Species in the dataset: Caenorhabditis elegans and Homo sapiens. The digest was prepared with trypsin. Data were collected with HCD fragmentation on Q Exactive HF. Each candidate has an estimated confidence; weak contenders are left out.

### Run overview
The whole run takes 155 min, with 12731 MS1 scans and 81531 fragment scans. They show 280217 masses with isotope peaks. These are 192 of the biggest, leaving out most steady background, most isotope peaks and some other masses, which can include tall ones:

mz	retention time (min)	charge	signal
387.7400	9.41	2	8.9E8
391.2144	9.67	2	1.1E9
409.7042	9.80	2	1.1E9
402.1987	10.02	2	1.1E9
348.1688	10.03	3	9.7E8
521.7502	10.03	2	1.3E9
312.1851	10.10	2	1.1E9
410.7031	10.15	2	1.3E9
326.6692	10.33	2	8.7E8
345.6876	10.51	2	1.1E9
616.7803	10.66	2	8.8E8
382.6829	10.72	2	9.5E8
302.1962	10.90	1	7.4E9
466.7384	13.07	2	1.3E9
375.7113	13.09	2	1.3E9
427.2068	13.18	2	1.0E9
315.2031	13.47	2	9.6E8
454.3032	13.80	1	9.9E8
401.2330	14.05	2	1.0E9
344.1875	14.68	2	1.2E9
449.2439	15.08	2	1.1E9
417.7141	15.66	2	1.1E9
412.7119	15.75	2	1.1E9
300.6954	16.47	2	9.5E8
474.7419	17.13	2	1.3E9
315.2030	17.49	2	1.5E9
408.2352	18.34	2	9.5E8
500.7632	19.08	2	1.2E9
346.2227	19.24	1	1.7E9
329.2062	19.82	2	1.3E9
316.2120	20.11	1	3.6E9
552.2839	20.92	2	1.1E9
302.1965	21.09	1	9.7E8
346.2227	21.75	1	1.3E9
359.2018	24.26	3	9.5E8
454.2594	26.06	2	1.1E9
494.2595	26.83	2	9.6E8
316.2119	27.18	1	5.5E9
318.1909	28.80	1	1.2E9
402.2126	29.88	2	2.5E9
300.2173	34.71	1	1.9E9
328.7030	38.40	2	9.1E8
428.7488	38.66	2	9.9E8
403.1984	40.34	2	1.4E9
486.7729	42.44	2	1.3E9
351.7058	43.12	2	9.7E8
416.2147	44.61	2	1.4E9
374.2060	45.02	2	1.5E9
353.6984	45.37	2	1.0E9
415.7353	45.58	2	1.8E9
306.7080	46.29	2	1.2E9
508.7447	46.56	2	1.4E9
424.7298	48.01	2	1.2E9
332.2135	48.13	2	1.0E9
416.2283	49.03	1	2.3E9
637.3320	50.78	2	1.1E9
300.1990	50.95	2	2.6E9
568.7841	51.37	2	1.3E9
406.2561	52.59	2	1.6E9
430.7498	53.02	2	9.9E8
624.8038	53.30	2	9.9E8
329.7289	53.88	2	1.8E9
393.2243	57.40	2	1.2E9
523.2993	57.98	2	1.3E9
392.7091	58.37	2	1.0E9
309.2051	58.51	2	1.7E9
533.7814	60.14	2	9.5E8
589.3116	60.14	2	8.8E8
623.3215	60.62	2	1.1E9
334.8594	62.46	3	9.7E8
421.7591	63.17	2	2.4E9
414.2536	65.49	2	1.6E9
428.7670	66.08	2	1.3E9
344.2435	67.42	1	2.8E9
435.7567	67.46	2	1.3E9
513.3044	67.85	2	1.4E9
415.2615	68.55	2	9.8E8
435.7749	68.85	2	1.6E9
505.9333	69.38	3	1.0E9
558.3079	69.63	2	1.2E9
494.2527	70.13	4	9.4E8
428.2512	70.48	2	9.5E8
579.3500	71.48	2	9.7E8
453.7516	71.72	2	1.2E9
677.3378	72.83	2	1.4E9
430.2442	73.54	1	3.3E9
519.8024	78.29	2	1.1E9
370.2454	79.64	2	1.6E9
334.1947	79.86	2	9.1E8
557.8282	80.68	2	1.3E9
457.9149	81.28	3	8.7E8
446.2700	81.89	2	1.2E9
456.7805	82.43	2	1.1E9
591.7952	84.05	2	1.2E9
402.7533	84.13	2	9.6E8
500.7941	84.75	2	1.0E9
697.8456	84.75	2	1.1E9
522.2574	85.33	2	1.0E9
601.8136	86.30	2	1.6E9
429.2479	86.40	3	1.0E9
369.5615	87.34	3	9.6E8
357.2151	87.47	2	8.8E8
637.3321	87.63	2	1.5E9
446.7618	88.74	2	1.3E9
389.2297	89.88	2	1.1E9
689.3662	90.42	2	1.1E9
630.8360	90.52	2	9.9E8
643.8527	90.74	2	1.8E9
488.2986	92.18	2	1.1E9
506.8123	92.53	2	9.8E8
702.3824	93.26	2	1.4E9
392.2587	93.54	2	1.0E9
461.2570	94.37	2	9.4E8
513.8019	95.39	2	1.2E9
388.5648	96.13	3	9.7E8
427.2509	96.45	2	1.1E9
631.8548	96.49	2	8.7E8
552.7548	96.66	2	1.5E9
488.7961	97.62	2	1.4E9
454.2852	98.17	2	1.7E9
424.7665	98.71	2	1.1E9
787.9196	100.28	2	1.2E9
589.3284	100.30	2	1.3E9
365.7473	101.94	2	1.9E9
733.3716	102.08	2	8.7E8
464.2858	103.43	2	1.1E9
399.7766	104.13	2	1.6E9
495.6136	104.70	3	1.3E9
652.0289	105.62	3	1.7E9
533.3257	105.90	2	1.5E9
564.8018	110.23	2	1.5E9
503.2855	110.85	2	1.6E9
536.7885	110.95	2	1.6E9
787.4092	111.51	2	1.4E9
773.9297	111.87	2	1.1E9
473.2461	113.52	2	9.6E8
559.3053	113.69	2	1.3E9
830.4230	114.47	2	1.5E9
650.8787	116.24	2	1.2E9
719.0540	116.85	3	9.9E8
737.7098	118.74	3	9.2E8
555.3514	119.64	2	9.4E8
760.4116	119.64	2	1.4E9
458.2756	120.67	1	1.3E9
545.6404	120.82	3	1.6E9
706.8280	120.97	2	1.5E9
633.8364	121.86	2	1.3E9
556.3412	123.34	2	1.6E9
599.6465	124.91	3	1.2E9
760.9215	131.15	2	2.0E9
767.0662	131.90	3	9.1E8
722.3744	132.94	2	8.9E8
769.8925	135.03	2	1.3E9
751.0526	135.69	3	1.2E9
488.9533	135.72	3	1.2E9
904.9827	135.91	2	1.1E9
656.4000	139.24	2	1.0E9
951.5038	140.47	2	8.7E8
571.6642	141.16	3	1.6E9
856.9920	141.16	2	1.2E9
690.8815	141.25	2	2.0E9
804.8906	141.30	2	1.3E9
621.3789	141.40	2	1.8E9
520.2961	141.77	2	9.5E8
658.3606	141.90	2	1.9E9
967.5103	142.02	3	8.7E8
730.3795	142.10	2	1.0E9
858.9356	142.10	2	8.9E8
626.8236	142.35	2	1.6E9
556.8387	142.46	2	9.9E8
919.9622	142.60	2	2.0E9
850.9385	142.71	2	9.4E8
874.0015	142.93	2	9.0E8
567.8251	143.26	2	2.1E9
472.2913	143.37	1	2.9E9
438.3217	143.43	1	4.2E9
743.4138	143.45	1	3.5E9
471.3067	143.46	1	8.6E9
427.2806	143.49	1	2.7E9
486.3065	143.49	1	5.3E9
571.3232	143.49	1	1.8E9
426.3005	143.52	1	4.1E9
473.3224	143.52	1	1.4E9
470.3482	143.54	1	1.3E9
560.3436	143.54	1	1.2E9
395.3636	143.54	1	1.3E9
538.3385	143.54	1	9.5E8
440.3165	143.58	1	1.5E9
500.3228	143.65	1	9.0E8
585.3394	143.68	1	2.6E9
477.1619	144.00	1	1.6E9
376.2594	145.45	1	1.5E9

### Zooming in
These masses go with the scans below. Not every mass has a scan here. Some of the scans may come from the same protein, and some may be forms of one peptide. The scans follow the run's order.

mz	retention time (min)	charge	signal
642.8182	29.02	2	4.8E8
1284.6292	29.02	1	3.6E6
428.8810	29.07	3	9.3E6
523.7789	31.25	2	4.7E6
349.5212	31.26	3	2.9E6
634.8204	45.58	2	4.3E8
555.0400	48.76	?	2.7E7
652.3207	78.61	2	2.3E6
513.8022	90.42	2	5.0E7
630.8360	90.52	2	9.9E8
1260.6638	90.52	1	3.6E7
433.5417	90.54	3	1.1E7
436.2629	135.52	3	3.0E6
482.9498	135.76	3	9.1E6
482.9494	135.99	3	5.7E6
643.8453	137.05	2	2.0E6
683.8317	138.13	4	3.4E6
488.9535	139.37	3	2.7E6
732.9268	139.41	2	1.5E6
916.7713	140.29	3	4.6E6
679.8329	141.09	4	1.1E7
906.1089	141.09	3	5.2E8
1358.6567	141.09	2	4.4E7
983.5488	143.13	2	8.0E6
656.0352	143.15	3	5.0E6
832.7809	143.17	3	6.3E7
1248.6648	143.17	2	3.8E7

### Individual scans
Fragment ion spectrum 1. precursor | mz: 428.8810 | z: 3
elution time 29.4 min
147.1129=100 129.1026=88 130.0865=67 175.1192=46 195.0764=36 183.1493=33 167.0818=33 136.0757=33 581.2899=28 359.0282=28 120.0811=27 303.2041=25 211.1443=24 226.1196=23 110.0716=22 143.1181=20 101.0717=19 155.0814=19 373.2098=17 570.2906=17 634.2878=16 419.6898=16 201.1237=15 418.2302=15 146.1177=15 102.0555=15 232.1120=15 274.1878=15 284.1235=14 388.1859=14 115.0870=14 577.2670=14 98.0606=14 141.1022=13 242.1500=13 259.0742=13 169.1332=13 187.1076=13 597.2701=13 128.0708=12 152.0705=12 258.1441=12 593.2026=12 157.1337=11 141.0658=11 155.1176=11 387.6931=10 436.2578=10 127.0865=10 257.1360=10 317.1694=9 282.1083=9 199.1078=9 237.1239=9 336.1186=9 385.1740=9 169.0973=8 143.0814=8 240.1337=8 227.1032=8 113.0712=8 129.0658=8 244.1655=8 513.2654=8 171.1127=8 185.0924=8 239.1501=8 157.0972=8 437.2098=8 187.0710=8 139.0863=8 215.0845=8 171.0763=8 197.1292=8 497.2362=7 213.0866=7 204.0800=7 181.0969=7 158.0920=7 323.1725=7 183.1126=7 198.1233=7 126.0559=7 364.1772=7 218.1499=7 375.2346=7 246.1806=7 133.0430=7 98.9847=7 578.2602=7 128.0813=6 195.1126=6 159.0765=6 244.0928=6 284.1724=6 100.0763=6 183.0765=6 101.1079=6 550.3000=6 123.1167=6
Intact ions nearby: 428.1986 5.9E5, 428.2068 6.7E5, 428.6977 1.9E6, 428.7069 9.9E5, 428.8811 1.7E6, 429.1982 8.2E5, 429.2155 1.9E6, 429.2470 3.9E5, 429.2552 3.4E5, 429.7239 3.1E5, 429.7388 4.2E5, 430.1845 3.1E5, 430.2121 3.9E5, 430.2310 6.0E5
Annotation: 147.1129 is y1 +K | 373.2098 is y3 +PE | 187.1076 is y3^2 | 577.2670 is y5 +M(+15.99)G | 634.2878 is y6 +G | 211.1443 is b2 +LP | 436.2578 is b4 +PQ | 550.3000 is b5 +N | 129.1026 is y1-H2O | 130.0865 is y1-NH3 | 258.1441 is y2-H2O | 513.2654 is y5-CH4SO | 570.2906 is y6-CH4SO | 183.1493 is a2 | 284.1235 is GPE internal | 323.1725 is PPQ internal | 101.0717 is imm Q | 101.1079 is imm K | 102.0555 is imm E
Likeliest peptide: LPPQNTGM(+15.99)GPEK
Est. probability: 99%
Source protein: Large ribosomal subunit protein uL10 (rplp-0, Q93572)

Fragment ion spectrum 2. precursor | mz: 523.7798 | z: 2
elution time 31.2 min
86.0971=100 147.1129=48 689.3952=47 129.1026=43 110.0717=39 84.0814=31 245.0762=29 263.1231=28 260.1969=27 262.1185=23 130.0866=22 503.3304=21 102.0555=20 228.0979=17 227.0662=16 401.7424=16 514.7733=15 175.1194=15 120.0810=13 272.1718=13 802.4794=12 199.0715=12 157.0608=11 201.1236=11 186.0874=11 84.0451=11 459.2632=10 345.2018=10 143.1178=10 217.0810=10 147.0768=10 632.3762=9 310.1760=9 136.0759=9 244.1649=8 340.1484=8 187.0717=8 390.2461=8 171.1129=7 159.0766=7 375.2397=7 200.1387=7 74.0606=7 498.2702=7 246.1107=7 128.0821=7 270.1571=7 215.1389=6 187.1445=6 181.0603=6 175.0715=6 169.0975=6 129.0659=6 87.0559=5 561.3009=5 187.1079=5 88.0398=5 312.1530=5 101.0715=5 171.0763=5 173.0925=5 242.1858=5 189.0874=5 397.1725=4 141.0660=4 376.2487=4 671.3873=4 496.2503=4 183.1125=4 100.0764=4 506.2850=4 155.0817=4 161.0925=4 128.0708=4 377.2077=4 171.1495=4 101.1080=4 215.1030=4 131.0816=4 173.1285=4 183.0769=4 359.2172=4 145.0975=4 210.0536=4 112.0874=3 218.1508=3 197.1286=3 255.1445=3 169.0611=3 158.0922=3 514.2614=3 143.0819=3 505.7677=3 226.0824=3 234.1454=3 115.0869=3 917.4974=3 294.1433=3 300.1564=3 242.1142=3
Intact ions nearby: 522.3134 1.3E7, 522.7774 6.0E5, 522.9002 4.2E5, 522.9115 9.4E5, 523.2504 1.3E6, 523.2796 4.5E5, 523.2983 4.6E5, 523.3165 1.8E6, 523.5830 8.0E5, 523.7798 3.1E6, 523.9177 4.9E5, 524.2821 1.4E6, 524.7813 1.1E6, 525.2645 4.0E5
Annotation: 147.1129 is y1 +K | 234.1454 is y2 +S | 390.2461 is y3 +R | 503.3304 is y4 +I | 632.3762 is y5 +E | 689.3952 is y6 +G | 345.2018 is y6^2 | 802.4794 is y7 +L | 401.7424 is y7^2 | 917.4974 is y8 +D | 245.0762 is b2 +ED | 129.1026 is y1-H2O | 130.0866 is y1-NH3 | 671.3873 is y6-H2O | 227.0662 is b2-H2O | 340.1484 is b3-H2O | 397.1725 is b4-H2O | 102.0555 is a1 | 217.0810 is a2 | 514.7733 is precursor-H2O^2 | 143.1178 is LG-CO internal | 159.0766 is GE-CO internal | 169.0611 is GE-H2O internal | 171.1129 is LG internal | 187.0717 is GE internal | 300.1564 is LGE internal | 84.0451 is imm E-H2O | 84.0814 is imm K-NH3 | 86.0971 is imm L/I | 88.0398 is imm D | 101.1080 is imm K | 112.0874 is imm R-NH3
Likeliest peptide: EDLGEIRSK
Est. probability: 99%
Source protein: Large ribosomal subunit protein uL10 (rplp-0, Q93572)

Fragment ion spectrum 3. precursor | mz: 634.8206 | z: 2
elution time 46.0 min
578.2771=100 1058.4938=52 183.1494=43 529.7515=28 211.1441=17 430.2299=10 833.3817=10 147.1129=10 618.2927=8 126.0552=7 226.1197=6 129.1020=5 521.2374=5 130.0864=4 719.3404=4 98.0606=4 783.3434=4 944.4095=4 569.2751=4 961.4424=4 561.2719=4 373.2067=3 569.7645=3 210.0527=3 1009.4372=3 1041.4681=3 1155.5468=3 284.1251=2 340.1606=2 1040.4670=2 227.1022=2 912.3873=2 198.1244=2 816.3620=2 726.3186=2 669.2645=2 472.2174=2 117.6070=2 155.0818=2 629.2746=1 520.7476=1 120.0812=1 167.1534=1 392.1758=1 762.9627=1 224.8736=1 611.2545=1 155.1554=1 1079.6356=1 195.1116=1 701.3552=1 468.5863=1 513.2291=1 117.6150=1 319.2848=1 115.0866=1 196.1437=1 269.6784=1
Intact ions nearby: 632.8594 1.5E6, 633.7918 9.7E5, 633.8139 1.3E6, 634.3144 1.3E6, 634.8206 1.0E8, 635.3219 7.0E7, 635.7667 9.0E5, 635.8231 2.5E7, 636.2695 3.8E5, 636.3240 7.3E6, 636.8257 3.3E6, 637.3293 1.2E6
Against scan 1, this peptide measures about 15.99 Da lighter. The peaks in common include scan 1's b2, y1 and y3. Shifted by that mass: scan 1's y5 to 561.2719, y6 to 618.2927.
Annotation: 147.1129 is y1 +K | 373.2067 is y3 +PE | 430.2299 is y4 +G | 561.2719 is y5 +M | 618.2927 is y6 +G | 719.3404 is y7 +T | 833.3817 is y8 +N | 961.4424 is y9 +Q | 1058.4938 is y10 +P | 529.7515 is y10^2 | 1155.5468 is y11 +P | 578.2771 is y11^2 | 211.1441 is b2 +LP | 129.1020 is y1-H2O | 130.0864 is y1-NH3 | 816.3620 is y8-NH3 | 944.4095 is y9-NH3 | 472.2174 is y9-H2O^2 | 1041.4681 is y10-NH3 | 520.7476 is y10-H2O^2 | 521.2374 is y10-NH3^2 | 569.2751 is y11-H2O^2 | 569.7645 is y11-NH3^2 | 183.1494 is a2 | 155.0818 is GP internal | 195.1116 is PP internal | 198.1244 is PQ-CO internal | 226.1197 is PQ internal | 227.1022 is PE internal | 284.1251 is GPE internal | 340.1606 is PQN internal | 629.2746 is PQNTGM internal
Likeliest peptide: LPPQNTGMGPEK
Est. probability: 99%
Source protein: Large ribosomal subunit protein uL10 (rplp-0, Q93572)

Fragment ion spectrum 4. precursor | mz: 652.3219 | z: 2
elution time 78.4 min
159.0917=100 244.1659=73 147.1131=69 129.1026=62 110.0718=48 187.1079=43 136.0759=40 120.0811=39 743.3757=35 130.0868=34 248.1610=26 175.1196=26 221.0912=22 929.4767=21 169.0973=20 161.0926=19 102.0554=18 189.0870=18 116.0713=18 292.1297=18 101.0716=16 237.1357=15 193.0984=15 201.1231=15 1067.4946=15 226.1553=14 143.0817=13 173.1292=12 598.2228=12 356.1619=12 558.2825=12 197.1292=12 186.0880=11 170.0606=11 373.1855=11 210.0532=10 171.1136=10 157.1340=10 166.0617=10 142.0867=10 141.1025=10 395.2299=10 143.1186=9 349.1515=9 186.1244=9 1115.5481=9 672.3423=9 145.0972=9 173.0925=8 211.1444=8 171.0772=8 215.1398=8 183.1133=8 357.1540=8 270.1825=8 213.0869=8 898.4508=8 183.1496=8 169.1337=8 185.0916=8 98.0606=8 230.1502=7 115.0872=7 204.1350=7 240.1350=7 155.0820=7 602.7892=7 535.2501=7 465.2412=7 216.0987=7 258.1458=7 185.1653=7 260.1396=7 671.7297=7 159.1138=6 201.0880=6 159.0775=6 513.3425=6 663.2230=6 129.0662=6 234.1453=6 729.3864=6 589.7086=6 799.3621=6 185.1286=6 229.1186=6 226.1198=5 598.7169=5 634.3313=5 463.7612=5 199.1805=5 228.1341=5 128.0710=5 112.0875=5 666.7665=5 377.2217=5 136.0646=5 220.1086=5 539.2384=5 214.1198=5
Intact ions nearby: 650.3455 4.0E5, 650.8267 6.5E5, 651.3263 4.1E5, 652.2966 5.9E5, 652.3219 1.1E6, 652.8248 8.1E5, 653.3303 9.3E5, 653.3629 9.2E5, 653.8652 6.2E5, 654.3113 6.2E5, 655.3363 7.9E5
Annotation: 147.1131 is y1 +K | 248.1610 is y2 +T | 395.2299 is y3 +F | 672.3423 is y5 +NY | 743.3757 is y6 +A | 929.4767 is y7 +K(+58.01) | 465.2412 is y7^2 | 1115.5481 is y8 +W | 189.0870 is b2 +ST | 129.1026 is y1-H2O | 130.0868 is y1-NH3 | 230.1502 is y2-H2O | 377.2217 is y3-H2O | 171.0772 is b2-H2O | 357.1540 is b3-H2O | 161.0926 is a2 | 349.1515 is ANY internal | 535.2501 is K(+58.01)ANY internal | 120.0811 is imm F | 136.0759 is imm Y | 159.0917 is imm W
Likeliest peptide: STWK(+58.01)ANYFTK
Est. probability: 75%
Source protein: Large ribosomal subunit protein uL10 (rplp-0, Q93572), if the peptide is right

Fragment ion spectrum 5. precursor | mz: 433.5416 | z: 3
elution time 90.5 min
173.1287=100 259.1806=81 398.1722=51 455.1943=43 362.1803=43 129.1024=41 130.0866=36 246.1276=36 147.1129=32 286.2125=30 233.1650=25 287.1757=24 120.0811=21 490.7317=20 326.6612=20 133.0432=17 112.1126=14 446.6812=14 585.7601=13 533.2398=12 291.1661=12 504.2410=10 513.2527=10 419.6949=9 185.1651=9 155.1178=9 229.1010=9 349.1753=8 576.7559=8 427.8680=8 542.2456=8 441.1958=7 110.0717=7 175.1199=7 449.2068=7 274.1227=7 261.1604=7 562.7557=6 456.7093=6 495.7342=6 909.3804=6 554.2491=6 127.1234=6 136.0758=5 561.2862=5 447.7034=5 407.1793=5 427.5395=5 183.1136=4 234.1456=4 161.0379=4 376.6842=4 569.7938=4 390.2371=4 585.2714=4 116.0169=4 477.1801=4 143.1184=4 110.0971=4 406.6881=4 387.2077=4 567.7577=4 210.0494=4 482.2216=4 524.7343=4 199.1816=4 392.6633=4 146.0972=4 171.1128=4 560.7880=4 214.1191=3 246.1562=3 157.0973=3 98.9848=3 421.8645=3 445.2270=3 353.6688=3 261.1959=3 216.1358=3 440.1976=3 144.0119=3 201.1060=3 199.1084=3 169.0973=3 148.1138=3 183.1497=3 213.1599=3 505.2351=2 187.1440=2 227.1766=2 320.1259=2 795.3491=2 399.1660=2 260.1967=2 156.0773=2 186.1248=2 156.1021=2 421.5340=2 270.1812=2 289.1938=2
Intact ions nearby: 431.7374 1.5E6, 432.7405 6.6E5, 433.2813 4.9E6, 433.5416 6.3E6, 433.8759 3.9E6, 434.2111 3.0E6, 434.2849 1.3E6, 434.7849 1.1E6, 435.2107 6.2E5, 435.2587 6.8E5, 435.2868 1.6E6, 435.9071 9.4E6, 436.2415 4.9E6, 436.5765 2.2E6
Annotation: 147.1129 is y1 +K | 234.1456 is y2 +S | 291.1661 is y3 +G | 390.2371 is y4 +V | 407.1793 is y8^2 | 456.7093 is y9^2 +V | 513.2527 is y10^2 +L | 569.7938 is y11^2 +L | 274.1227 is b2 +C(+57.02)L | 387.2077 is b3 +L | 795.3491 is b7 | 909.3804 is b8 +N | 129.1024 is y1-H2O | 130.0866 is y1-NH3 | 216.1358 is y2-H2O | 320.1259 is y6-H2O^2 | 398.1722 is y8-H2O^2 | 447.7034 is y9-H2O^2 | 504.2410 is y10-H2O^2 | 560.7880 is y11-H2O^2 | 561.2862 is y11-NH3^2 | 133.0432 is a1 | 246.1276 is a2 | 427.5395 is precursor-H2O^3 | 427.8680 is precursor-NH3^3 | 270.1812 is LVG internal
Likeliest peptide: C(+57.02)LLVGVDNVGSK with a calcium ion in place of two protons (+37.947 Da) (unlocalised)
Est. probability: 90%
Source protein: Large ribosomal subunit protein uL10 (rplp-0, Q93572)

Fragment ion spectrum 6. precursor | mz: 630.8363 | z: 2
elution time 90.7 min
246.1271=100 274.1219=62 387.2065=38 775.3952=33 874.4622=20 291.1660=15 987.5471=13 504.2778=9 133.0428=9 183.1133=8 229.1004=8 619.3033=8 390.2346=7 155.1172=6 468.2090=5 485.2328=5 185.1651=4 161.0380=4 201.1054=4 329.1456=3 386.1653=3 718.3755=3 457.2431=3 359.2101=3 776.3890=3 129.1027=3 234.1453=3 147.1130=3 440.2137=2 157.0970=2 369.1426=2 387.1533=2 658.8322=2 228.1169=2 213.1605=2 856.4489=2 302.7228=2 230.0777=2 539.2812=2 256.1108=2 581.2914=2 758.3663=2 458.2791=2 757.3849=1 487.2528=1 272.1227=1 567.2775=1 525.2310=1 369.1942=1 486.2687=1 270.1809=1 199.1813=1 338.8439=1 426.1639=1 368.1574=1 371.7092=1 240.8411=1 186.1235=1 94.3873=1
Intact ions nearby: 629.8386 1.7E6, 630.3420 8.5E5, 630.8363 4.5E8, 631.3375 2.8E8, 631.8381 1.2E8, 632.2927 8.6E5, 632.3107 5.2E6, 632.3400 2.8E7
Relative to scan 5, the neutral mass is about 37.94 Da lighter. The peaks in common include scan 5's b2, b3, y1, y2, y3 and y4.
Annotation: 147.1130 is y1 +K | 234.1453 is y2 +S | 291.1660 is y3 +G | 390.2346 is y4 +V | 504.2778 is y5 +N | 619.3033 is y6 +D | 718.3755 is y7 +V | 775.3952 is y8 +G | 874.4622 is y9 +V | 987.5471 is y10 +L | 274.1219 is b2 +C(+57.02)L | 387.2065 is b3 +L | 757.3849 is b7 | 129.1027 is y1-H2O | 487.2528 is y5-NH3 | 758.3663 is y8-NH3 | 856.4489 is y9-H2O | 256.1108 is b2-H2O | 369.1942 is b3-H2O | 133.0428 is a1 | 246.1271 is a2 | 359.2101 is a3 | 157.0970 is VG internal | 185.1651 is LV-CO internal | 213.1605 is LV internal | 230.0777 is DN internal | 270.1809 is LVG internal | 272.1227 is GVD internal | 329.1456 is VDN internal | 386.1653 is GVDN internal
Likeliest peptide: C(+57.02)LLVGVDNVGSK
Est. probability: 99%
Source protein: Large ribosomal subunit protein uL10 (rplp-0, Q93572)

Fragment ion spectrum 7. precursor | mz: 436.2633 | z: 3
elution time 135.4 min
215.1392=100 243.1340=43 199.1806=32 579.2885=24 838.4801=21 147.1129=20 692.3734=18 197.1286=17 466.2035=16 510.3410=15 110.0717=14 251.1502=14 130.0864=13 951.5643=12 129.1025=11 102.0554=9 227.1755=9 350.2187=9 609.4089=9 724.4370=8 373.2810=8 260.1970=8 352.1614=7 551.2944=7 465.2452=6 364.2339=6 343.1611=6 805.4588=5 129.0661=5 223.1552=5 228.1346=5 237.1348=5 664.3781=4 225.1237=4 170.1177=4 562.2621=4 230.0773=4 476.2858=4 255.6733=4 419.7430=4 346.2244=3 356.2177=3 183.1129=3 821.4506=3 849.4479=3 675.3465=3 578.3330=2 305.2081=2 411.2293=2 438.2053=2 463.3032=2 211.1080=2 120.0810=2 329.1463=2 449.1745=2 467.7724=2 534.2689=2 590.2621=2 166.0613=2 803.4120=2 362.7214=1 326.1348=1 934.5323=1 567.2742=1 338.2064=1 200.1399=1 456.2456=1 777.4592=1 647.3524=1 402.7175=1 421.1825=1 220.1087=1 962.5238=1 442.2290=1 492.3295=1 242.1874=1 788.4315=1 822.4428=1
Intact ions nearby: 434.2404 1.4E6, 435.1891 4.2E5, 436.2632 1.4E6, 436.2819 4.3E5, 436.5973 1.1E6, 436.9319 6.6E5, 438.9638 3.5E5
Annotation: 147.1129 is y1 +K | 260.1970 is y2 +I | 373.2810 is y3 +L | 510.3410 is y4 +H | 255.6733 is y4^2 | 609.4089 is y5 +V | 305.2081 is y5^2 | 724.4370 is y6 +D | 362.7214 is y6^2 | 838.4801 is y7 +N | 419.7430 is y7^2 | 951.5643 is y8 +L | 476.2858 is y8^2 | 243.1340 is b2 +IE | 356.2177 is b3 +I | 129.1025 is y1-H2O | 130.0864 is y1-NH3 | 242.1874 is y2-H2O | 492.3295 is y4-H2O | 821.4506 is y7-NH3 | 411.2293 is y7-NH3^2 | 934.5323 is y8-NH3 | 467.7724 is y8-NH3^2 | 225.1237 is b2-H2O | 338.2064 is b3-H2O | 215.1392 is a2 | 199.1806 is IL-CO internal | 200.1399 is LN-CO internal | 223.1552 is HL-CO internal | 227.1755 is IL internal | 228.1346 is LN internal | 230.0773 is ND internal | 237.1348 is VH internal | 251.1502 is HL internal | 329.1463 is NDV internal | 343.1611 is LND internal | 350.2187 is VHL internal | 352.1614 is DVH internal | 364.2339 is HLI internal | 442.2290 is LNDV internal | 456.2456 is ILND internal | 463.3032 is VHLI internal | 465.2452 is DVHL internal | 466.2035 is NDVH internal | 102.0554 is imm E | 110.0717 is imm H
Likeliest peptide: IEILNDVHLIK
Est. probability: 99%
Source protein: Large ribosomal subunit protein uL10 (rplp-0, Q93572)

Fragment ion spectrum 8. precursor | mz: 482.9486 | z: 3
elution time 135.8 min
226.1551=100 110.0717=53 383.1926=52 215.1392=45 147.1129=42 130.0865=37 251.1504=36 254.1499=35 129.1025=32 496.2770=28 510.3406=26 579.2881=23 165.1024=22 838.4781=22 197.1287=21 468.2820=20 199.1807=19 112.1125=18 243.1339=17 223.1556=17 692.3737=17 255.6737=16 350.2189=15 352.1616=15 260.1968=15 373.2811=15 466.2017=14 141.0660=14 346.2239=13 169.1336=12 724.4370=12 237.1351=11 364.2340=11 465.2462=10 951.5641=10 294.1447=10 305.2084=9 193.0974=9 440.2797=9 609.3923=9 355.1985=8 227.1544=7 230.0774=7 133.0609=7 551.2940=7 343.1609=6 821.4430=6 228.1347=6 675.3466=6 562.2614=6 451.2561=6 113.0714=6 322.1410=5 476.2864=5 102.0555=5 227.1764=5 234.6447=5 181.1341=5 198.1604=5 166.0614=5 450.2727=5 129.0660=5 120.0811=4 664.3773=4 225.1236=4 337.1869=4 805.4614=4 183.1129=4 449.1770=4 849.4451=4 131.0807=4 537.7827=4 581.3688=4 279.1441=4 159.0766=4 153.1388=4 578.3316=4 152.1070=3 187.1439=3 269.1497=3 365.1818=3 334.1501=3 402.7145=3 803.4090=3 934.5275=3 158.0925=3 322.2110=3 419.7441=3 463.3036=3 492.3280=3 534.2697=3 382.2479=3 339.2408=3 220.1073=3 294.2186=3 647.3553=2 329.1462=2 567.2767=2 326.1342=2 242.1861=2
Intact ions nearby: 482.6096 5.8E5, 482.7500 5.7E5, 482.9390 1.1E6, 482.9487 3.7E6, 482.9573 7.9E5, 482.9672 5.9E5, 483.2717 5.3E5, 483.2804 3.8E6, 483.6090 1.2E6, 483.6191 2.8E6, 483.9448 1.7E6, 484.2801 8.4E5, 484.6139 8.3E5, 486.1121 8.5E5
Compared with scan 7, the neutral mass is about 140.06 Da heavier. Recurring here: scan 7's y4, y4^2, y5^2, y6, y7, y7^2, y8 and y8^2. Shifted by that mass: scan 7's b2 to 383.1926 (b4 here), b3 to 496.2770 (b5 here).
Annotation: 147.1129 is y1 +K | 260.1968 is y2 +I | 373.2811 is y3 +L | 187.1439 is y3^2 | 510.3406 is y4 +H | 255.6737 is y4^2 | 305.2084 is y5^2 +V | 724.4370 is y6 +D | 838.4781 is y7 +N | 419.7441 is y7^2 | 951.5641 is y8 +L | 476.2864 is y8^2 | 159.0766 is b2 +GT | 383.1926 is b4 +IE(-18.01) | 496.2770 is b5 +I | 537.7827 is b10^2 | 129.1025 is y1-H2O | 130.0865 is y1-NH3 | 242.1861 is y2-H2O | 492.3280 is y4-H2O | 934.5275 is y8-NH3 | 141.0660 is b2-H2O | 254.1499 is b3-H2O | 365.1818 is b4-H2O | 131.0807 is a2 | 355.1985 is a4 | 468.2820 is a5 | 329.1462 is NDV internal | 343.1609 is LND internal | 350.2189 is VHL internal | 352.1616 is DVH internal | 364.2340 is HLI internal | 463.3036 is VHLI internal | 465.2462 is DVHL internal | 466.2017 is NDVH internal | 110.0717 is imm H
Likeliest peptide: GTIE(-18.01)ILNDVHLIK
Est. probability: 75%
Not ruled out: GT(-18.01)IEILNDVHLIK 15%
The doubt is over which residue is modified.
Source protein: Large ribosomal subunit protein uL10 (rplp-0, Q93572)

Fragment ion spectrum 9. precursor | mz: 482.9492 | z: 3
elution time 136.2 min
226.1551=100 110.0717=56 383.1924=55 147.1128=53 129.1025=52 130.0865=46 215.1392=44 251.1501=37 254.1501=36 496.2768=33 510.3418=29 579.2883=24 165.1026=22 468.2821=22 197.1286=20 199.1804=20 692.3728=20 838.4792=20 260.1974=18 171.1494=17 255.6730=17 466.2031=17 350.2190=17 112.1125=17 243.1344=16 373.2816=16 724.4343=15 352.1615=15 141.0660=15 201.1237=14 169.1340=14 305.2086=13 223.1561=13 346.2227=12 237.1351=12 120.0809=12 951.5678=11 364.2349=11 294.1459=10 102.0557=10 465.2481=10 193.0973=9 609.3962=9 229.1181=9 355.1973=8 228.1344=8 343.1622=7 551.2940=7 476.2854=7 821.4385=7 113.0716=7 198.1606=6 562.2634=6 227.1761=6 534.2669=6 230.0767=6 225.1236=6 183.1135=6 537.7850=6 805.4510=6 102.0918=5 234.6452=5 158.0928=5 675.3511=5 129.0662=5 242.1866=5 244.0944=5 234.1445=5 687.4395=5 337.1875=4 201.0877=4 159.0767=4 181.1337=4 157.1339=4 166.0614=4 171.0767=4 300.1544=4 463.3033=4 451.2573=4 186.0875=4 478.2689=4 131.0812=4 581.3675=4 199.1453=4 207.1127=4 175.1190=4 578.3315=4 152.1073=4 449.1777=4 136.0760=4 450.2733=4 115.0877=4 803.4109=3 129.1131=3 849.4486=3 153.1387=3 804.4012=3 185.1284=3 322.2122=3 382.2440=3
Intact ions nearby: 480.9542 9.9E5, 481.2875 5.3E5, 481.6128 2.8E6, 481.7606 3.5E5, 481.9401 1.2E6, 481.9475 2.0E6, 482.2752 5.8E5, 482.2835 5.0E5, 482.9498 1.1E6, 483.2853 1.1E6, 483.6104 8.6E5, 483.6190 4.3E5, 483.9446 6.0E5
Compared with scan 7, this peptide measures about 140.06 Da heavier. The peaks in common include that scan's y3, y4, y4^2, y5^2, y6, y7, y8 and y8^2. Shifted by that mass: that scan's b2 to 383.1924 (b4 here), b3 to 496.2768 (b5 here).
Annotation: 147.1128 is y1 +K | 260.1974 is y2 +I | 373.2816 is y3 +L | 510.3418 is y4 +H | 255.6730 is y4^2 | 305.2086 is y5^2 +V | 724.4343 is y6 +D | 838.4792 is y7 +N | 951.5678 is y8 +L | 476.2854 is y8^2 | 159.0767 is b2 +GT | 383.1924 is b4 +IE(-18.01) | 496.2768 is b5 +I | 537.7850 is b10^2 | 129.1025 is y1-H2O | 130.0865 is y1-NH3 | 242.1866 is y2-H2O | 141.0660 is b2-H2O | 254.1501 is b3-H2O | 478.2689 is b5-H2O | 131.0812 is a2 | 355.1973 is a4 | 468.2821 is a5 | 343.1622 is LND internal | 350.2190 is VHL internal | 352.1615 is DVH internal | 364.2349 is HLI internal | 463.3033 is VHLI internal | 465.2481 is DVHL internal | 466.2031 is NDVH internal | 110.0717 is imm H
Likeliest peptide: GTIE(-18.01)ILNDVHLIK
Est. probability: 80%
Not ruled out: GT(-18.01)IEILNDVHLIK 10%
The doubt is over which residue is modified.
Source protein: Large ribosomal subunit protein uL10 (rplp-0, Q93572)

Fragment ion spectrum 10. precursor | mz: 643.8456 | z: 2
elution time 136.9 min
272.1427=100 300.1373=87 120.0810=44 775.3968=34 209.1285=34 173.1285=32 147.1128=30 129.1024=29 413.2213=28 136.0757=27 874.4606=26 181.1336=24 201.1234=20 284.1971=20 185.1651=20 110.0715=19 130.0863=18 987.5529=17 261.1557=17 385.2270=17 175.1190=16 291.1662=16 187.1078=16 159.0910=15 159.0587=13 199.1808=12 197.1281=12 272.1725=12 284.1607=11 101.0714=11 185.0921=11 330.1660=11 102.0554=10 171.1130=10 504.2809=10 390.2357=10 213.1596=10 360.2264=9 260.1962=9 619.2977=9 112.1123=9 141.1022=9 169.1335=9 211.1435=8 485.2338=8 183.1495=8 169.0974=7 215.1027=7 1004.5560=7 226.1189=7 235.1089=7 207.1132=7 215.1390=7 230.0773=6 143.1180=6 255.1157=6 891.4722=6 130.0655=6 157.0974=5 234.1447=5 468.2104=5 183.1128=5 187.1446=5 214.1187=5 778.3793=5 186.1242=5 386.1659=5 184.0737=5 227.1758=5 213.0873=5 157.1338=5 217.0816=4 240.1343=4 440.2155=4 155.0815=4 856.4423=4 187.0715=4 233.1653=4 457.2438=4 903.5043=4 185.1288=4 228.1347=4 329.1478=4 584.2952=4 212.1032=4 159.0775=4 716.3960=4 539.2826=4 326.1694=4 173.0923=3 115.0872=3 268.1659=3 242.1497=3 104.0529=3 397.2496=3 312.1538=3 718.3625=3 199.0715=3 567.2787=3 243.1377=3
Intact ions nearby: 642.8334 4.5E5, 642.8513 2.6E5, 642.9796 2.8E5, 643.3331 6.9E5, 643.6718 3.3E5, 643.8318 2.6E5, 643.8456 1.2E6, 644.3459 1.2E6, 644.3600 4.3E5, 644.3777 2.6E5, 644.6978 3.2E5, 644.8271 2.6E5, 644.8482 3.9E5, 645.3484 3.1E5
Compared with scan 6, the neutral mass is about 26.02 Da heavier. Shared peaks include that scan's y3, y4, y5, y6, y7, y8, y9 and y10. Moved by the same mass: that scan's b2 to 300.1373, b3 to 413.2213.
Annotation: 147.1128 is y1 +K | 234.1447 is y2 +S | 291.1662 is y3 +G | 390.2357 is y4 +V | 504.2809 is y5 +N | 619.2977 is y6 +D | 718.3625 is y7 +V | 775.3968 is y8 +G | 874.4606 is y9 +V | 987.5529 is y10 +L | 300.1373 is b2 +(+26.02)-C(+57.02)L | 413.2213 is b3 +L | 129.1024 is y1-H2O | 130.0863 is y1-NH3 | 856.4423 is y9-H2O | 159.0587 is a1 | 272.1427 is a2 | 385.2270 is a3 | 329.1478 is VDN internal | 386.1659 is GVDN internal
Likeliest peptide: (+26.02)-C(+57.02)LLVGVDNVGSK
Est. probability: 85%
Source protein: Large ribosomal subunit protein uL10 (rplp-0, Q93572)

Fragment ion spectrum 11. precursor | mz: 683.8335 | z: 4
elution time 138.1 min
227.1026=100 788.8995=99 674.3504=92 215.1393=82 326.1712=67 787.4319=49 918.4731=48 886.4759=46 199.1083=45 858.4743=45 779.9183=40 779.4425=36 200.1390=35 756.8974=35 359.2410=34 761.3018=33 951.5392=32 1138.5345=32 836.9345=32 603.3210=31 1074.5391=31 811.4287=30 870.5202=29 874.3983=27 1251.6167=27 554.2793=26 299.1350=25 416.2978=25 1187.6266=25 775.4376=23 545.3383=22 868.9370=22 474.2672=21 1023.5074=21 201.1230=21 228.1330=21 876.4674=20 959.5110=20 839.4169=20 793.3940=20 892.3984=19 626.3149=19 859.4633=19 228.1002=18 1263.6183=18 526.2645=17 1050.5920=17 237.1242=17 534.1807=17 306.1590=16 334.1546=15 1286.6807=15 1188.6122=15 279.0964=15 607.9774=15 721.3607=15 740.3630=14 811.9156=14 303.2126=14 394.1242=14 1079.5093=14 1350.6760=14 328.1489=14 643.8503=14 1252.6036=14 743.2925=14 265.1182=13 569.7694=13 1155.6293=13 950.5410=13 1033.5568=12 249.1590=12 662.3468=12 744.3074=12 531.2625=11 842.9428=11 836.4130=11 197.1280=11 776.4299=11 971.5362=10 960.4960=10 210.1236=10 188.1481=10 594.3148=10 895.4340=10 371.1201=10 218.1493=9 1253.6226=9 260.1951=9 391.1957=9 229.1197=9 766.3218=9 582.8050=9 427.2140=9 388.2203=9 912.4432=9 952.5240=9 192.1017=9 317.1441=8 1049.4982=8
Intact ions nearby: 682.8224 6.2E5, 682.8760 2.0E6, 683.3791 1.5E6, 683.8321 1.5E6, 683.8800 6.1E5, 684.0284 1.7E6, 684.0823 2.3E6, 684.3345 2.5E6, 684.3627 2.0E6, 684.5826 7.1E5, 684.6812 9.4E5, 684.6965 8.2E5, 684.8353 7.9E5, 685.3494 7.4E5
Annotation: 303.2126 is y2 +RK | 416.2978 is y3 +L | 545.3383 is y4 +E | 388.2203 is y6^2 +TE | 876.4674 is y7 +T | 1023.5074 is y8 +M(+15.99) | 1138.5345 is y9 +D | 569.7694 is y9^2 | 1251.6167 is y10 +L | 626.3149 is y10^2 | 1350.6760 is y11 +V | 740.3630 is y12^2 +E | 788.8995 is y13^2 +P | 526.2645 is y13^3 | 839.4169 is y14^2 +T | 228.1330 is b2 +QV | 391.1957 is b3 +Y | 892.3984 is b8 | 959.5110 is y8-CH4SO | 1074.5391 is y9-CH4SO | 1187.6266 is y10-CH4SO | 594.3148 is y10-CH4SO^2 | 1286.6807 is y11-CH4SO | 756.8974 is y13-CH4SO^2 | 912.4432 is y15-NH3^2 | 210.1236 is b2-H2O | 761.3018 is b7-H2O | 874.3983 is b8-H2O | 200.1390 is a2 | 326.1712 is PEV internal | 328.1489 is TPE internal | 394.1242 is YDD internal | 427.2140 is TPEV internal | 554.2793 is PEVLD internal
Likeliest peptide: QVYDDGTLYTPEVLDM(+15.99)TTEELRK
Est. probability: 99%
Source protein: Large ribosomal subunit protein uL10 (rplp-0, Q93572)
Another precursor seems to contribute: TLVDM(+15.99)RYPSLAIAEDIAR (3+), giving 215.1393 is b2 | 359.2410 is y3 | 474.2672 is y4 | 787.4319 is y7 | 895.4340 is b7 | 1079.5093 is b9 | 1155.6293 is y11

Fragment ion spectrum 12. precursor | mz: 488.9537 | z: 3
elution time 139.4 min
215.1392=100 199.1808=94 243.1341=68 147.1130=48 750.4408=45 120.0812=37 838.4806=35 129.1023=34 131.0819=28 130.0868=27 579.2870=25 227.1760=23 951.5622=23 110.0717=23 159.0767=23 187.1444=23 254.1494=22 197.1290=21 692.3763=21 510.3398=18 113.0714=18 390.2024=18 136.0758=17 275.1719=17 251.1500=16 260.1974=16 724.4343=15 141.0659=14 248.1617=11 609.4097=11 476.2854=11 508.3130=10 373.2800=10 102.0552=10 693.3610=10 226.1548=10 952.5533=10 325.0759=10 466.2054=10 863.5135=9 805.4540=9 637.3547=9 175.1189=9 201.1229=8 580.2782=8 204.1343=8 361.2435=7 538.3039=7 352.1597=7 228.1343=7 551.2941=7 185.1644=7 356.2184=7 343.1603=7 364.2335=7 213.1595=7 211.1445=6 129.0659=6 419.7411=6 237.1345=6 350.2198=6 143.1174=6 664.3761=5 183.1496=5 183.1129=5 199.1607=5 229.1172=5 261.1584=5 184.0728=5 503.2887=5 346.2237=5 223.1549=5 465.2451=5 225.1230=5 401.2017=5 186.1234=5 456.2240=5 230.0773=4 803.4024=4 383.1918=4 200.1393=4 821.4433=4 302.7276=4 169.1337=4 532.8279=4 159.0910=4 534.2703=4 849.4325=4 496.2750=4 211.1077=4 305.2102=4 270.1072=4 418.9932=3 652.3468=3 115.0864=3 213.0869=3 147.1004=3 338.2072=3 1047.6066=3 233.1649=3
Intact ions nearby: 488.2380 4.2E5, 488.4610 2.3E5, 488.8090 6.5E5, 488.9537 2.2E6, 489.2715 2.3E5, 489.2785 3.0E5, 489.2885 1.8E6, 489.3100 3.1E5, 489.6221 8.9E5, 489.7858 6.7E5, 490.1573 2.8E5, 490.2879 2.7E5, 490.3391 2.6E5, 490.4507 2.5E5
Compared with scan 7, this peptide measures about 158.07 Da heavier. Recurring here: that scan's y4, y5, y5^2, y6, y7, y7^2, y8 and y8^2. Shifted by that mass: scan 7's b2 to 401.2017 (b4 here).
Annotation: 147.1130 is y1 +K | 260.1974 is y2 +I | 373.2800 is y3 +L | 187.1444 is y3^2 | 510.3398 is y4 +H | 609.4097 is y5 +V | 305.2102 is y5^2 | 724.4343 is y6 +D | 838.4806 is y7 +N | 419.7411 is y7^2 | 951.5622 is y8 +L | 476.2854 is y8^2 | 532.8279 is y9^2 +I | 159.0767 is b2 +GT | 401.2017 is b4 +IE | 129.1023 is y1-H2O | 130.0868 is y1-NH3 | 141.0659 is b2-H2O | 254.1494 is b3-H2O | 383.1918 is b4-H2O | 496.2750 is b5-H2O | 131.0819 is a2 | 338.2072 is IEI-H2O internal | 343.1603 is LND internal | 350.2198 is VHL internal | 352.1597 is DVH internal | 356.2184 is IEI internal | 364.2335 is HLI internal | 465.2451 is DVHL internal | 466.2054 is NDVH internal | 102.0552 is imm E | 110.0717 is imm H
Likeliest peptide: GTIEILNDVHLIK
Est. probability: 99%
Source protein: Large ribosomal subunit protein uL10 (rplp-0, Q93572)

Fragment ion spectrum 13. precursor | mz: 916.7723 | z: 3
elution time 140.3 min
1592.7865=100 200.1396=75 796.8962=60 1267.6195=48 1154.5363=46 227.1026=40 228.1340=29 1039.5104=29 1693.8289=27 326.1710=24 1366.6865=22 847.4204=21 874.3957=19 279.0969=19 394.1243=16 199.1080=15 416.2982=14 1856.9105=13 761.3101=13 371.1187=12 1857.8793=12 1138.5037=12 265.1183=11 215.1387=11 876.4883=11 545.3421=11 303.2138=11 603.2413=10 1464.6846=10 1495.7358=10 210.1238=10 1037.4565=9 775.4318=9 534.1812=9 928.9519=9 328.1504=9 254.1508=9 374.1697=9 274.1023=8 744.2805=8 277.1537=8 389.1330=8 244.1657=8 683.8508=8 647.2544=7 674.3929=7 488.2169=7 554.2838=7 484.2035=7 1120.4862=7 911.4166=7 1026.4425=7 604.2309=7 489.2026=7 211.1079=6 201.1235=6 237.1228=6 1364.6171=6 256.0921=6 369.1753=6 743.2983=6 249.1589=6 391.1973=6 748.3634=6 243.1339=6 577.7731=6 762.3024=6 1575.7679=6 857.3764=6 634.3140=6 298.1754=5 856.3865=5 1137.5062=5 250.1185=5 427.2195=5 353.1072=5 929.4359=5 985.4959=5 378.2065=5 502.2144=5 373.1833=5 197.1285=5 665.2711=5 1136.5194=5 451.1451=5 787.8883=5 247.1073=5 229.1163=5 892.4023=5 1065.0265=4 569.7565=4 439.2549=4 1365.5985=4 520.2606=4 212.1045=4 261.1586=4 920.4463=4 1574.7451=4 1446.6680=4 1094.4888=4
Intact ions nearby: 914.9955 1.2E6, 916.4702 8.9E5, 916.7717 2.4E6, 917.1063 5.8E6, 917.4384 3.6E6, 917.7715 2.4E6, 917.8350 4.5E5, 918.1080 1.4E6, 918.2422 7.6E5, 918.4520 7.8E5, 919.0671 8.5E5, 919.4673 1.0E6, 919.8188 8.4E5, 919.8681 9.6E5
Relative to scan 11, the neutral mass is about 15.99 Da heavier. The peaks in common include that scan's b2, b3, b8, y2, y3 and y4. Moved by the same mass, divided by the ion's charge: scan 11's y8 to 1039.5104, y9 to 1154.5363, y9^2 to 577.7731, y10 to 1267.6195, y10^2 to 634.3140.
Annotation: 303.2138 is y2 +RK | 416.2982 is y3 +L | 545.3421 is y4 +E | 775.4318 is y6 +TE | 876.4883 is y7 +T | 1039.5104 is y8 +M(+31.99) | 520.2606 is y8^2 | 1154.5363 is y9 +D | 577.7731 is y9^2 | 1267.6195 is y10 +L | 634.3140 is y10^2 | 1366.6865 is y11 +V | 683.8508 is y11^2 | 1495.7358 is y12 +E | 748.3634 is y12^2 | 1592.7865 is y13 +P | 796.8962 is y13^2 | 1693.8289 is y14 +T | 847.4204 is y14^2 | 1856.9105 is y15 +Y | 928.9519 is y15^2 | 985.4959 is y16^2 +L | 228.1340 is b2 +QV | 391.1973 is b3 +Y | 892.4023 is b8 | 1136.5194 is y9-H2O | 1137.5062 is y9-NH3 | 1575.7679 is y13-NH3 | 787.8883 is y13-H2O^2 | 920.4463 is y15-NH3^2 | 210.1238 is b2-H2O | 211.1079 is b2-NH3 | 373.1833 is b3-H2O | 374.1697 is b3-NH3 | 488.2169 is b4-H2O | 489.2026 is b4-NH3 | 603.2413 is b5-H2O | 604.2309 is b5-NH3 | 761.3101 is b7-H2O | 762.3024 is b7-NH3 | 874.3957 is b8-H2O | 1037.4565 is b9-H2O | 1138.5037 is b10-H2O | 1364.6171 is b12-H2O | 1365.5985 is b12-NH3 | 200.1396 is a2 | 197.1285 is TL-H2O internal | 199.1080 is TP internal | 201.1235 is EV-CO internal | 215.1387 is TL internal | 227.1026 is PE internal | 229.1163 is EV internal | 237.1228 is YT-CO internal | 243.1339 is EL internal | 247.1073 is YT-H2O internal | 249.1589 is LY-CO internal | 256.0921 is DGT-H2O internal | 265.1183 is YT internal | 274.1023 is DGT internal | 277.1537 is LY internal | 279.0969 is YD internal | 326.1710 is PEV internal | 328.1504 is TPE internal | 389.1330 is DDGT internal | 394.1243 is YDD internal | 427.2195 is TPEV internal | 439.2549 is PEVL internal | 451.1451 is YDDG internal | 554.2838 is PEVLD internal
Likeliest peptide: QVYDDGTLYTPEVLDM(+31.99)TTEELRK
Est. probability: 90%
Source protein: Large ribosomal subunit protein uL10 (rplp-0, Q93572)

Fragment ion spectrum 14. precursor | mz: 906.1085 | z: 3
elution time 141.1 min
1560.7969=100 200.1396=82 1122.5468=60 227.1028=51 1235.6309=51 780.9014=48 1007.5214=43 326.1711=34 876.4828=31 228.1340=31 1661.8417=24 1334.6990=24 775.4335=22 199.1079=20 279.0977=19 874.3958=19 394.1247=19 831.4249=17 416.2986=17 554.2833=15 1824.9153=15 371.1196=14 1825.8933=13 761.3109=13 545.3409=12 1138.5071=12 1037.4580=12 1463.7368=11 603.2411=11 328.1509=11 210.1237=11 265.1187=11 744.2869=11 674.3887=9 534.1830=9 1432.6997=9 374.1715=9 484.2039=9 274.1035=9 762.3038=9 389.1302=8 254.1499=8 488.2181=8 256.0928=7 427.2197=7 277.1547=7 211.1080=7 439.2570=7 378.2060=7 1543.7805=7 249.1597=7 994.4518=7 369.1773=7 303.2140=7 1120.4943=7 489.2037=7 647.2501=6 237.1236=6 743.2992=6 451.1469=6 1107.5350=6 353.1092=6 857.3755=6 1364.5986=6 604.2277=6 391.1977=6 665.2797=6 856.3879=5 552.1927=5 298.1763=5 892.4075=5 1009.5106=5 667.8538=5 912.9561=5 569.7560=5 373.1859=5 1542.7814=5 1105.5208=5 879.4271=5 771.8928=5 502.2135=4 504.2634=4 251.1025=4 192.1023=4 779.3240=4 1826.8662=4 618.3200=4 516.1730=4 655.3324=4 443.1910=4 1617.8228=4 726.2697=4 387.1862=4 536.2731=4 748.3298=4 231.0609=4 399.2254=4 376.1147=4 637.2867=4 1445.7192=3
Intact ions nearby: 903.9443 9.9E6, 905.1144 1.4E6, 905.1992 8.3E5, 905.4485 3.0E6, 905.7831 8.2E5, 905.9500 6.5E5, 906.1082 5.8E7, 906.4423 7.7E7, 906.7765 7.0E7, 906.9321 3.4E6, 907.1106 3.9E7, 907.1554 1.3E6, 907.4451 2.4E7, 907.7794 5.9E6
Relative to scan 11, this peptide measures about 16.00 Da lighter. Shared peaks include scan 11's b2, b3, b8, y2, y3, y4 and y7. Moved by the same mass, divided by the ion's charge: scan 11's y8 to 1007.5214, y9 to 1122.5468, y10 to 1235.6309, y10^2 to 618.3200, y11 to 1334.6990.
Annotation: 303.2140 is y2 +RK | 416.2986 is y3 +L | 545.3409 is y4 +E | 674.3887 is y5 +E | 775.4335 is y6 +T | 876.4828 is y7 +T | 1007.5214 is y8 +M | 504.2634 is y8^2 | 1122.5468 is y9 +D | 1235.6309 is y10 +L | 618.3200 is y10^2 | 1334.6990 is y11 +V | 667.8538 is y11^2 | 1463.7368 is y12 +E | 1560.7969 is y13 +P | 780.9014 is y13^2 | 1661.8417 is y14 +T | 831.4249 is y14^2 | 1824.9153 is y15 +Y | 912.9561 is y15^2 | 228.1340 is b2 +QV | 391.1977 is b3 +Y | 779.3240 is b7 | 892.4075 is b8 +L | 1105.5208 is y9-NH3 | 1445.7192 is y12-H2O | 1542.7814 is y13-H2O | 1543.7805 is y13-NH3 | 771.8928 is y13-H2O^2 | 210.1237 is b2-H2O | 211.1080 is b2-NH3 | 373.1859 is b3-H2O | 374.1715 is b3-NH3 | 488.2181 is b4-H2O | 489.2037 is b4-NH3 | 603.2411 is b5-H2O | 604.2277 is b5-NH3 | 761.3109 is b7-H2O | 874.3958 is b8-H2O | 1037.4580 is b9-H2O | 1138.5071 is b10-H2O | 1364.5986 is b12-H2O | 200.1396 is a2 | 199.1079 is TP internal | 227.1028 is PE internal | 231.0609 is DD internal | 237.1236 is YT-CO internal | 249.1597 is LY-CO internal | 251.1025 is YD-CO internal | 256.0928 is DGT-H2O internal | 265.1187 is YT internal | 274.1035 is DGT internal | 277.1547 is LY internal | 279.0977 is YD internal | 326.1711 is PEV internal | 328.1509 is TPE internal | 387.1862 is DGTL internal | 389.1302 is DDGT internal | 394.1247 is YDD internal | 427.2197 is TPEV internal | 439.2570 is PEVL internal | 451.1469 is YDDG internal | 554.2833 is PEVLD internal
Likeliest peptide: QVYDDGTLYTPEVLDMTTEELRK
Est. probability: 99%
Source protein: Large ribosomal subunit protein uL10 (rplp-0, Q93572)

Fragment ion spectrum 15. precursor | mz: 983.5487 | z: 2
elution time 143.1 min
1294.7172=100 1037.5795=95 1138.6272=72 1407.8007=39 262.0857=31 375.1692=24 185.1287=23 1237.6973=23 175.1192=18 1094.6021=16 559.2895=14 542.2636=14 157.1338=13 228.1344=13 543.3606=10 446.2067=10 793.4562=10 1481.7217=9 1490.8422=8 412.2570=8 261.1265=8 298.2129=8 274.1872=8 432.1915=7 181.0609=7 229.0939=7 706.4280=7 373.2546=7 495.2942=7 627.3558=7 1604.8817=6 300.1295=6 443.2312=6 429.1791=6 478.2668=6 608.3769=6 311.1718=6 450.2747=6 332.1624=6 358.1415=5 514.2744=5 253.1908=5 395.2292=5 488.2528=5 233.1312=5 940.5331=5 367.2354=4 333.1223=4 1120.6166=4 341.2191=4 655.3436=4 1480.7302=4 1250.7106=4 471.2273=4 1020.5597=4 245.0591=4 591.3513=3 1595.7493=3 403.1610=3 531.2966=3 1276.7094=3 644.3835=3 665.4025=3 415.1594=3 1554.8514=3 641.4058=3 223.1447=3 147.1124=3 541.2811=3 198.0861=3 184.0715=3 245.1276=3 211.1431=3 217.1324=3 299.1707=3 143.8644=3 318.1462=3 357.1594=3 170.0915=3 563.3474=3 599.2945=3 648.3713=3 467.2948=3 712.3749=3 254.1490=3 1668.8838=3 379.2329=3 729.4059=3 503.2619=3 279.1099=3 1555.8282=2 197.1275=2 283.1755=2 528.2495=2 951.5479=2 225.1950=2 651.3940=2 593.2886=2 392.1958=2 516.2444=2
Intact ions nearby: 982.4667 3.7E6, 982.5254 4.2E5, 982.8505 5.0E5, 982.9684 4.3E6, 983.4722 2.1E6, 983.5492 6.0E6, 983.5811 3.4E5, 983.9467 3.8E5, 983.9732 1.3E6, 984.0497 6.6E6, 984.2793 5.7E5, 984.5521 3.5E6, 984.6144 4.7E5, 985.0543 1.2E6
Annotation: 175.1192 is y1 +R | 274.1872 is y2 +V | 373.2546 is y3 +V | 543.3606 is y5 +GL | 706.4280 is y6 +Y | 793.4562 is y7 +S | 940.5331 is y8 +F | 1037.5795 is y9 +P | 1138.6272 is y10 +T | 1237.6973 is y11 +V | 1294.7172 is y12 +G | 1407.8007 is y13 +L | 1554.8514 is y14 +M(+15.99) | 1668.8838 is y15 +N | 185.1287 is b2 +AL | 298.2129 is b3 +L | 412.2570 is b4 +N | 559.2895 is b5 +M(+15.99) | 729.4059 is b7 +LG | 1020.5597 is y9-NH3 | 1120.6166 is y10-H2O | 1276.7094 is y12-H2O | 1490.8422 is y14-CH4SO | 1604.8817 is y15-CH4SO | 395.2292 is b4-NH3 | 495.2942 is b5-CH4SO | 541.2811 is b5-H2O | 542.2636 is b5-NH3 | 608.3769 is b6-CH4SO | 655.3436 is b6-NH3 | 665.4025 is b7-CH4SO | 712.3749 is b7-NH3 | 157.1338 is a2 | 531.2966 is a5 | 951.5479 is precursor-CH4SO^2 | 217.1324 is PF-CO internal | 228.1344 is LN internal | 233.1312 is M(+15.99)L-CO internal | 245.1276 is PF internal | 261.1265 is M(+15.99)L internal | 262.0857 is NM(+15.99) internal | 318.1462 is M(+15.99)LG internal | 332.1624 is PFS internal | 341.2191 is LLN internal | 375.1692 is LNM(+15.99) internal | 432.1915 is NM(+15.99)LG internal | 488.2528 is LLNM(+15.99) internal
Likeliest peptide: ALLNM(+15.99)LGVTPFSYGLVVR
Est. probability: 99%
Source protein: Large ribosomal subunit protein uL10 (rplp-0, Q93572)

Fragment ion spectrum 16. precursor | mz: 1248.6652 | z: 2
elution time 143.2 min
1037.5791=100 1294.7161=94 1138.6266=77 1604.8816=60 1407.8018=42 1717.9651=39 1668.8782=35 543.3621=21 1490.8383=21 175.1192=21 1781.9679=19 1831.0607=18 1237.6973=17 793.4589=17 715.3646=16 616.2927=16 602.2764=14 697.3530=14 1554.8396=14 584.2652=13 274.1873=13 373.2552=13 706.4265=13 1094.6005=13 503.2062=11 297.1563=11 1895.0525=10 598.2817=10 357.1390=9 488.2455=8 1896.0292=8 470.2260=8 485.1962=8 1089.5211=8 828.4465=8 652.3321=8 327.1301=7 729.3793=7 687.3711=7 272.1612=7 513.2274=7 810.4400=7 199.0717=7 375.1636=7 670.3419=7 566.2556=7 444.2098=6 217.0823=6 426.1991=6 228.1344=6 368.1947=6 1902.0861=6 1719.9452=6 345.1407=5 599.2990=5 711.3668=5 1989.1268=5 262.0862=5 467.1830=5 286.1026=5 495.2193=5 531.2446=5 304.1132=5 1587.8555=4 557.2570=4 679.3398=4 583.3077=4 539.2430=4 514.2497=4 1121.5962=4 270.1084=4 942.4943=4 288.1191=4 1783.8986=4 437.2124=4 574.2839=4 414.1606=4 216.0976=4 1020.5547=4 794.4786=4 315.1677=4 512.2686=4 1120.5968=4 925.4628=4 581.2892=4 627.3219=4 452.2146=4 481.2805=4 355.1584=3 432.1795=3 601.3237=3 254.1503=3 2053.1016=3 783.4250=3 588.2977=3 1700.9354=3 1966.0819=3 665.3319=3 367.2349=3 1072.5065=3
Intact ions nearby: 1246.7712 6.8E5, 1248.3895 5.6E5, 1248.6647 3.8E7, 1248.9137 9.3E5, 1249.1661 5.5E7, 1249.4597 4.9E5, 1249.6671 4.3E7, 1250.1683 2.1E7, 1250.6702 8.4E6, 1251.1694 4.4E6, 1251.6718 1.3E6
Relative to scan 15, the neutral mass is about 530.23 Da heavier. Shared peaks include that scan's y7, y9, y10, y11, y12, y13, y14 and y15. Moved by the same mass: scan 15's b2 to 715.3646 (b8 here), b3 to 828.4465 (b9 here), b4 to 942.4943 (b10 here), b5 to 1089.5211 (b11 here).
Annotation: 175.1192 is y1 +R | 274.1873 is y2 +V | 373.2552 is y3 +V | 543.3621 is y5 +GL | 706.4265 is y6 +Y | 793.4589 is y7 +S | 1037.5791 is y9 +PF | 1138.6266 is y10 +T | 1237.6973 is y11 +V | 1294.7161 is y12 +G | 1407.8018 is y13 +L | 1554.8396 is y14 +M(+15.99) | 1668.8782 is y15 +N | 1781.9679 is y16 +L | 1895.0525 is y17 +L | 1966.0819 is y18 +A | 2053.1016 is y19 +S | 228.1344 is b3 +VGA | 315.1677 is b4 +S | 444.2098 is b5 +E | 531.2446 is b6 +S | 602.2764 is b7 +A | 715.3646 is b8 +L | 828.4465 is b9 +L | 942.4943 is b10 +N | 1089.5211 is b11 +M(+15.99) | 1020.5547 is y9-NH3 | 1121.5962 is y10-NH3 | 1490.8383 is y14-CH4SO | 1604.8816 is y15-CH4SO | 1717.9651 is y16-CH4SO | 1831.0607 is y17-CH4SO | 1902.0861 is y18-CH4SO | 1989.1268 is y19-CH4SO | 297.1563 is b4-H2O | 426.1991 is b5-H2O | 513.2274 is b6-H2O | 584.2652 is b7-H2O | 697.3530 is b8-H2O | 810.4400 is b9-H2O | 925.4628 is b10-NH3 | 1072.5065 is b11-NH3 | 574.2839 is a7 | 687.3711 is a8 | 199.0717 is SE-H2O internal | 216.0976 is GAS internal | 217.0823 is SE internal | 254.1503 is SAL-H2O internal | 262.0862 is NM(+15.99) internal | 270.1084 is ASE-H2O internal | 272.1612 is SAL internal | 286.1026 is SES-H2O internal | 288.1191 is ASE internal | 304.1132 is SES internal | 345.1407 is GASE internal | 665.3319 is PFSYGL internal
Likeliest peptide: VGASESALLNM(+15.99)LGVTPFSYGLVVR
Est. probability: 99%
Source protein: Large ribosomal subunit protein uL10 (rplp-0, Q93572)

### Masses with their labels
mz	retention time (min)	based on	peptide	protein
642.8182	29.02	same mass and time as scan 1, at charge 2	LPPQNTGM(+15.99)GPEK	rplp-0
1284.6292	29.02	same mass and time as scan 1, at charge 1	LPPQNTGM(+15.99)GPEK	rplp-0
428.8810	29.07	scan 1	LPPQNTGM(+15.99)GPEK	rplp-0
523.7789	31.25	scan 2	EDLGEIRSK	rplp-0
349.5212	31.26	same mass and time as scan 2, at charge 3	EDLGEIRSK	rplp-0
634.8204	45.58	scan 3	LPPQNTGMGPEK	rplp-0
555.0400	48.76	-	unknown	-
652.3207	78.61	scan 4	STWK(+58.01)ANYFTK (uncertain)	rplp-0, if the peptide is right
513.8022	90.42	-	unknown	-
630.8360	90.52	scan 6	C(+57.02)LLVGVDNVGSK	rplp-0
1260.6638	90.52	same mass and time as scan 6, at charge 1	C(+57.02)LLVGVDNVGSK	rplp-0
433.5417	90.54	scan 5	C(+57.02)LLVGVDNVGSK with a calcium ion in place of two protons (+37.947 Da) (unlocalised)	rplp-0
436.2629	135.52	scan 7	IEILNDVHLIK	rplp-0
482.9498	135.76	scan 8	GTIE(-18.01)ILNDVHLIK (site uncertain)	rplp-0
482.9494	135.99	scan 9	GTIE(-18.01)ILNDVHLIK (site uncertain)	rplp-0
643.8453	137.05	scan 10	(+26.02)-C(+57.02)LLVGVDNVGSK	rplp-0
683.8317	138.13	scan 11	QVYDDGTLYTPEVLDM(+15.99)TTEELRK	rplp-0
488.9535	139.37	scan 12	GTIEILNDVHLIK	rplp-0
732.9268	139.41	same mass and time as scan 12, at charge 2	GTIEILNDVHLIK	rplp-0
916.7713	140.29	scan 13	QVYDDGTLYTPEVLDM(+31.99)TTEELRK	rplp-0
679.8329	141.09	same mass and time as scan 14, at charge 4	QVYDDGTLYTPEVLDMTTEELRK	rplp-0
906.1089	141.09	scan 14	QVYDDGTLYTPEVLDMTTEELRK	rplp-0
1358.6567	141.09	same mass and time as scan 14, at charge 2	QVYDDGTLYTPEVLDMTTEELRK	rplp-0
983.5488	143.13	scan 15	ALLNM(+15.99)LGVTPFSYGLVVR	rplp-0
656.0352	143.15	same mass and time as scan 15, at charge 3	ALLNM(+15.99)LGVTPFSYGLVVR	rplp-0
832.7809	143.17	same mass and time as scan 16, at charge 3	VGASESALLNM(+15.99)LGVTPFSYGLVVR	rplp-0
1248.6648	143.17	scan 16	VGASESALLNM(+15.99)LGVTPFSYGLVVR	rplp-0

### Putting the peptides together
- Scans 1, 2, 3, 5, 6, 7, 8, 9, 10, 11, 12, 13, 14, 15 and 16: 8 peptides of Large ribosomal subunit protein uL10 (rplp-0, Q93572). These scans cover residues 27-38, 93-101, 123-134, 150-162 and 167-213 of its 312 residues. Scan 4 may belong here too.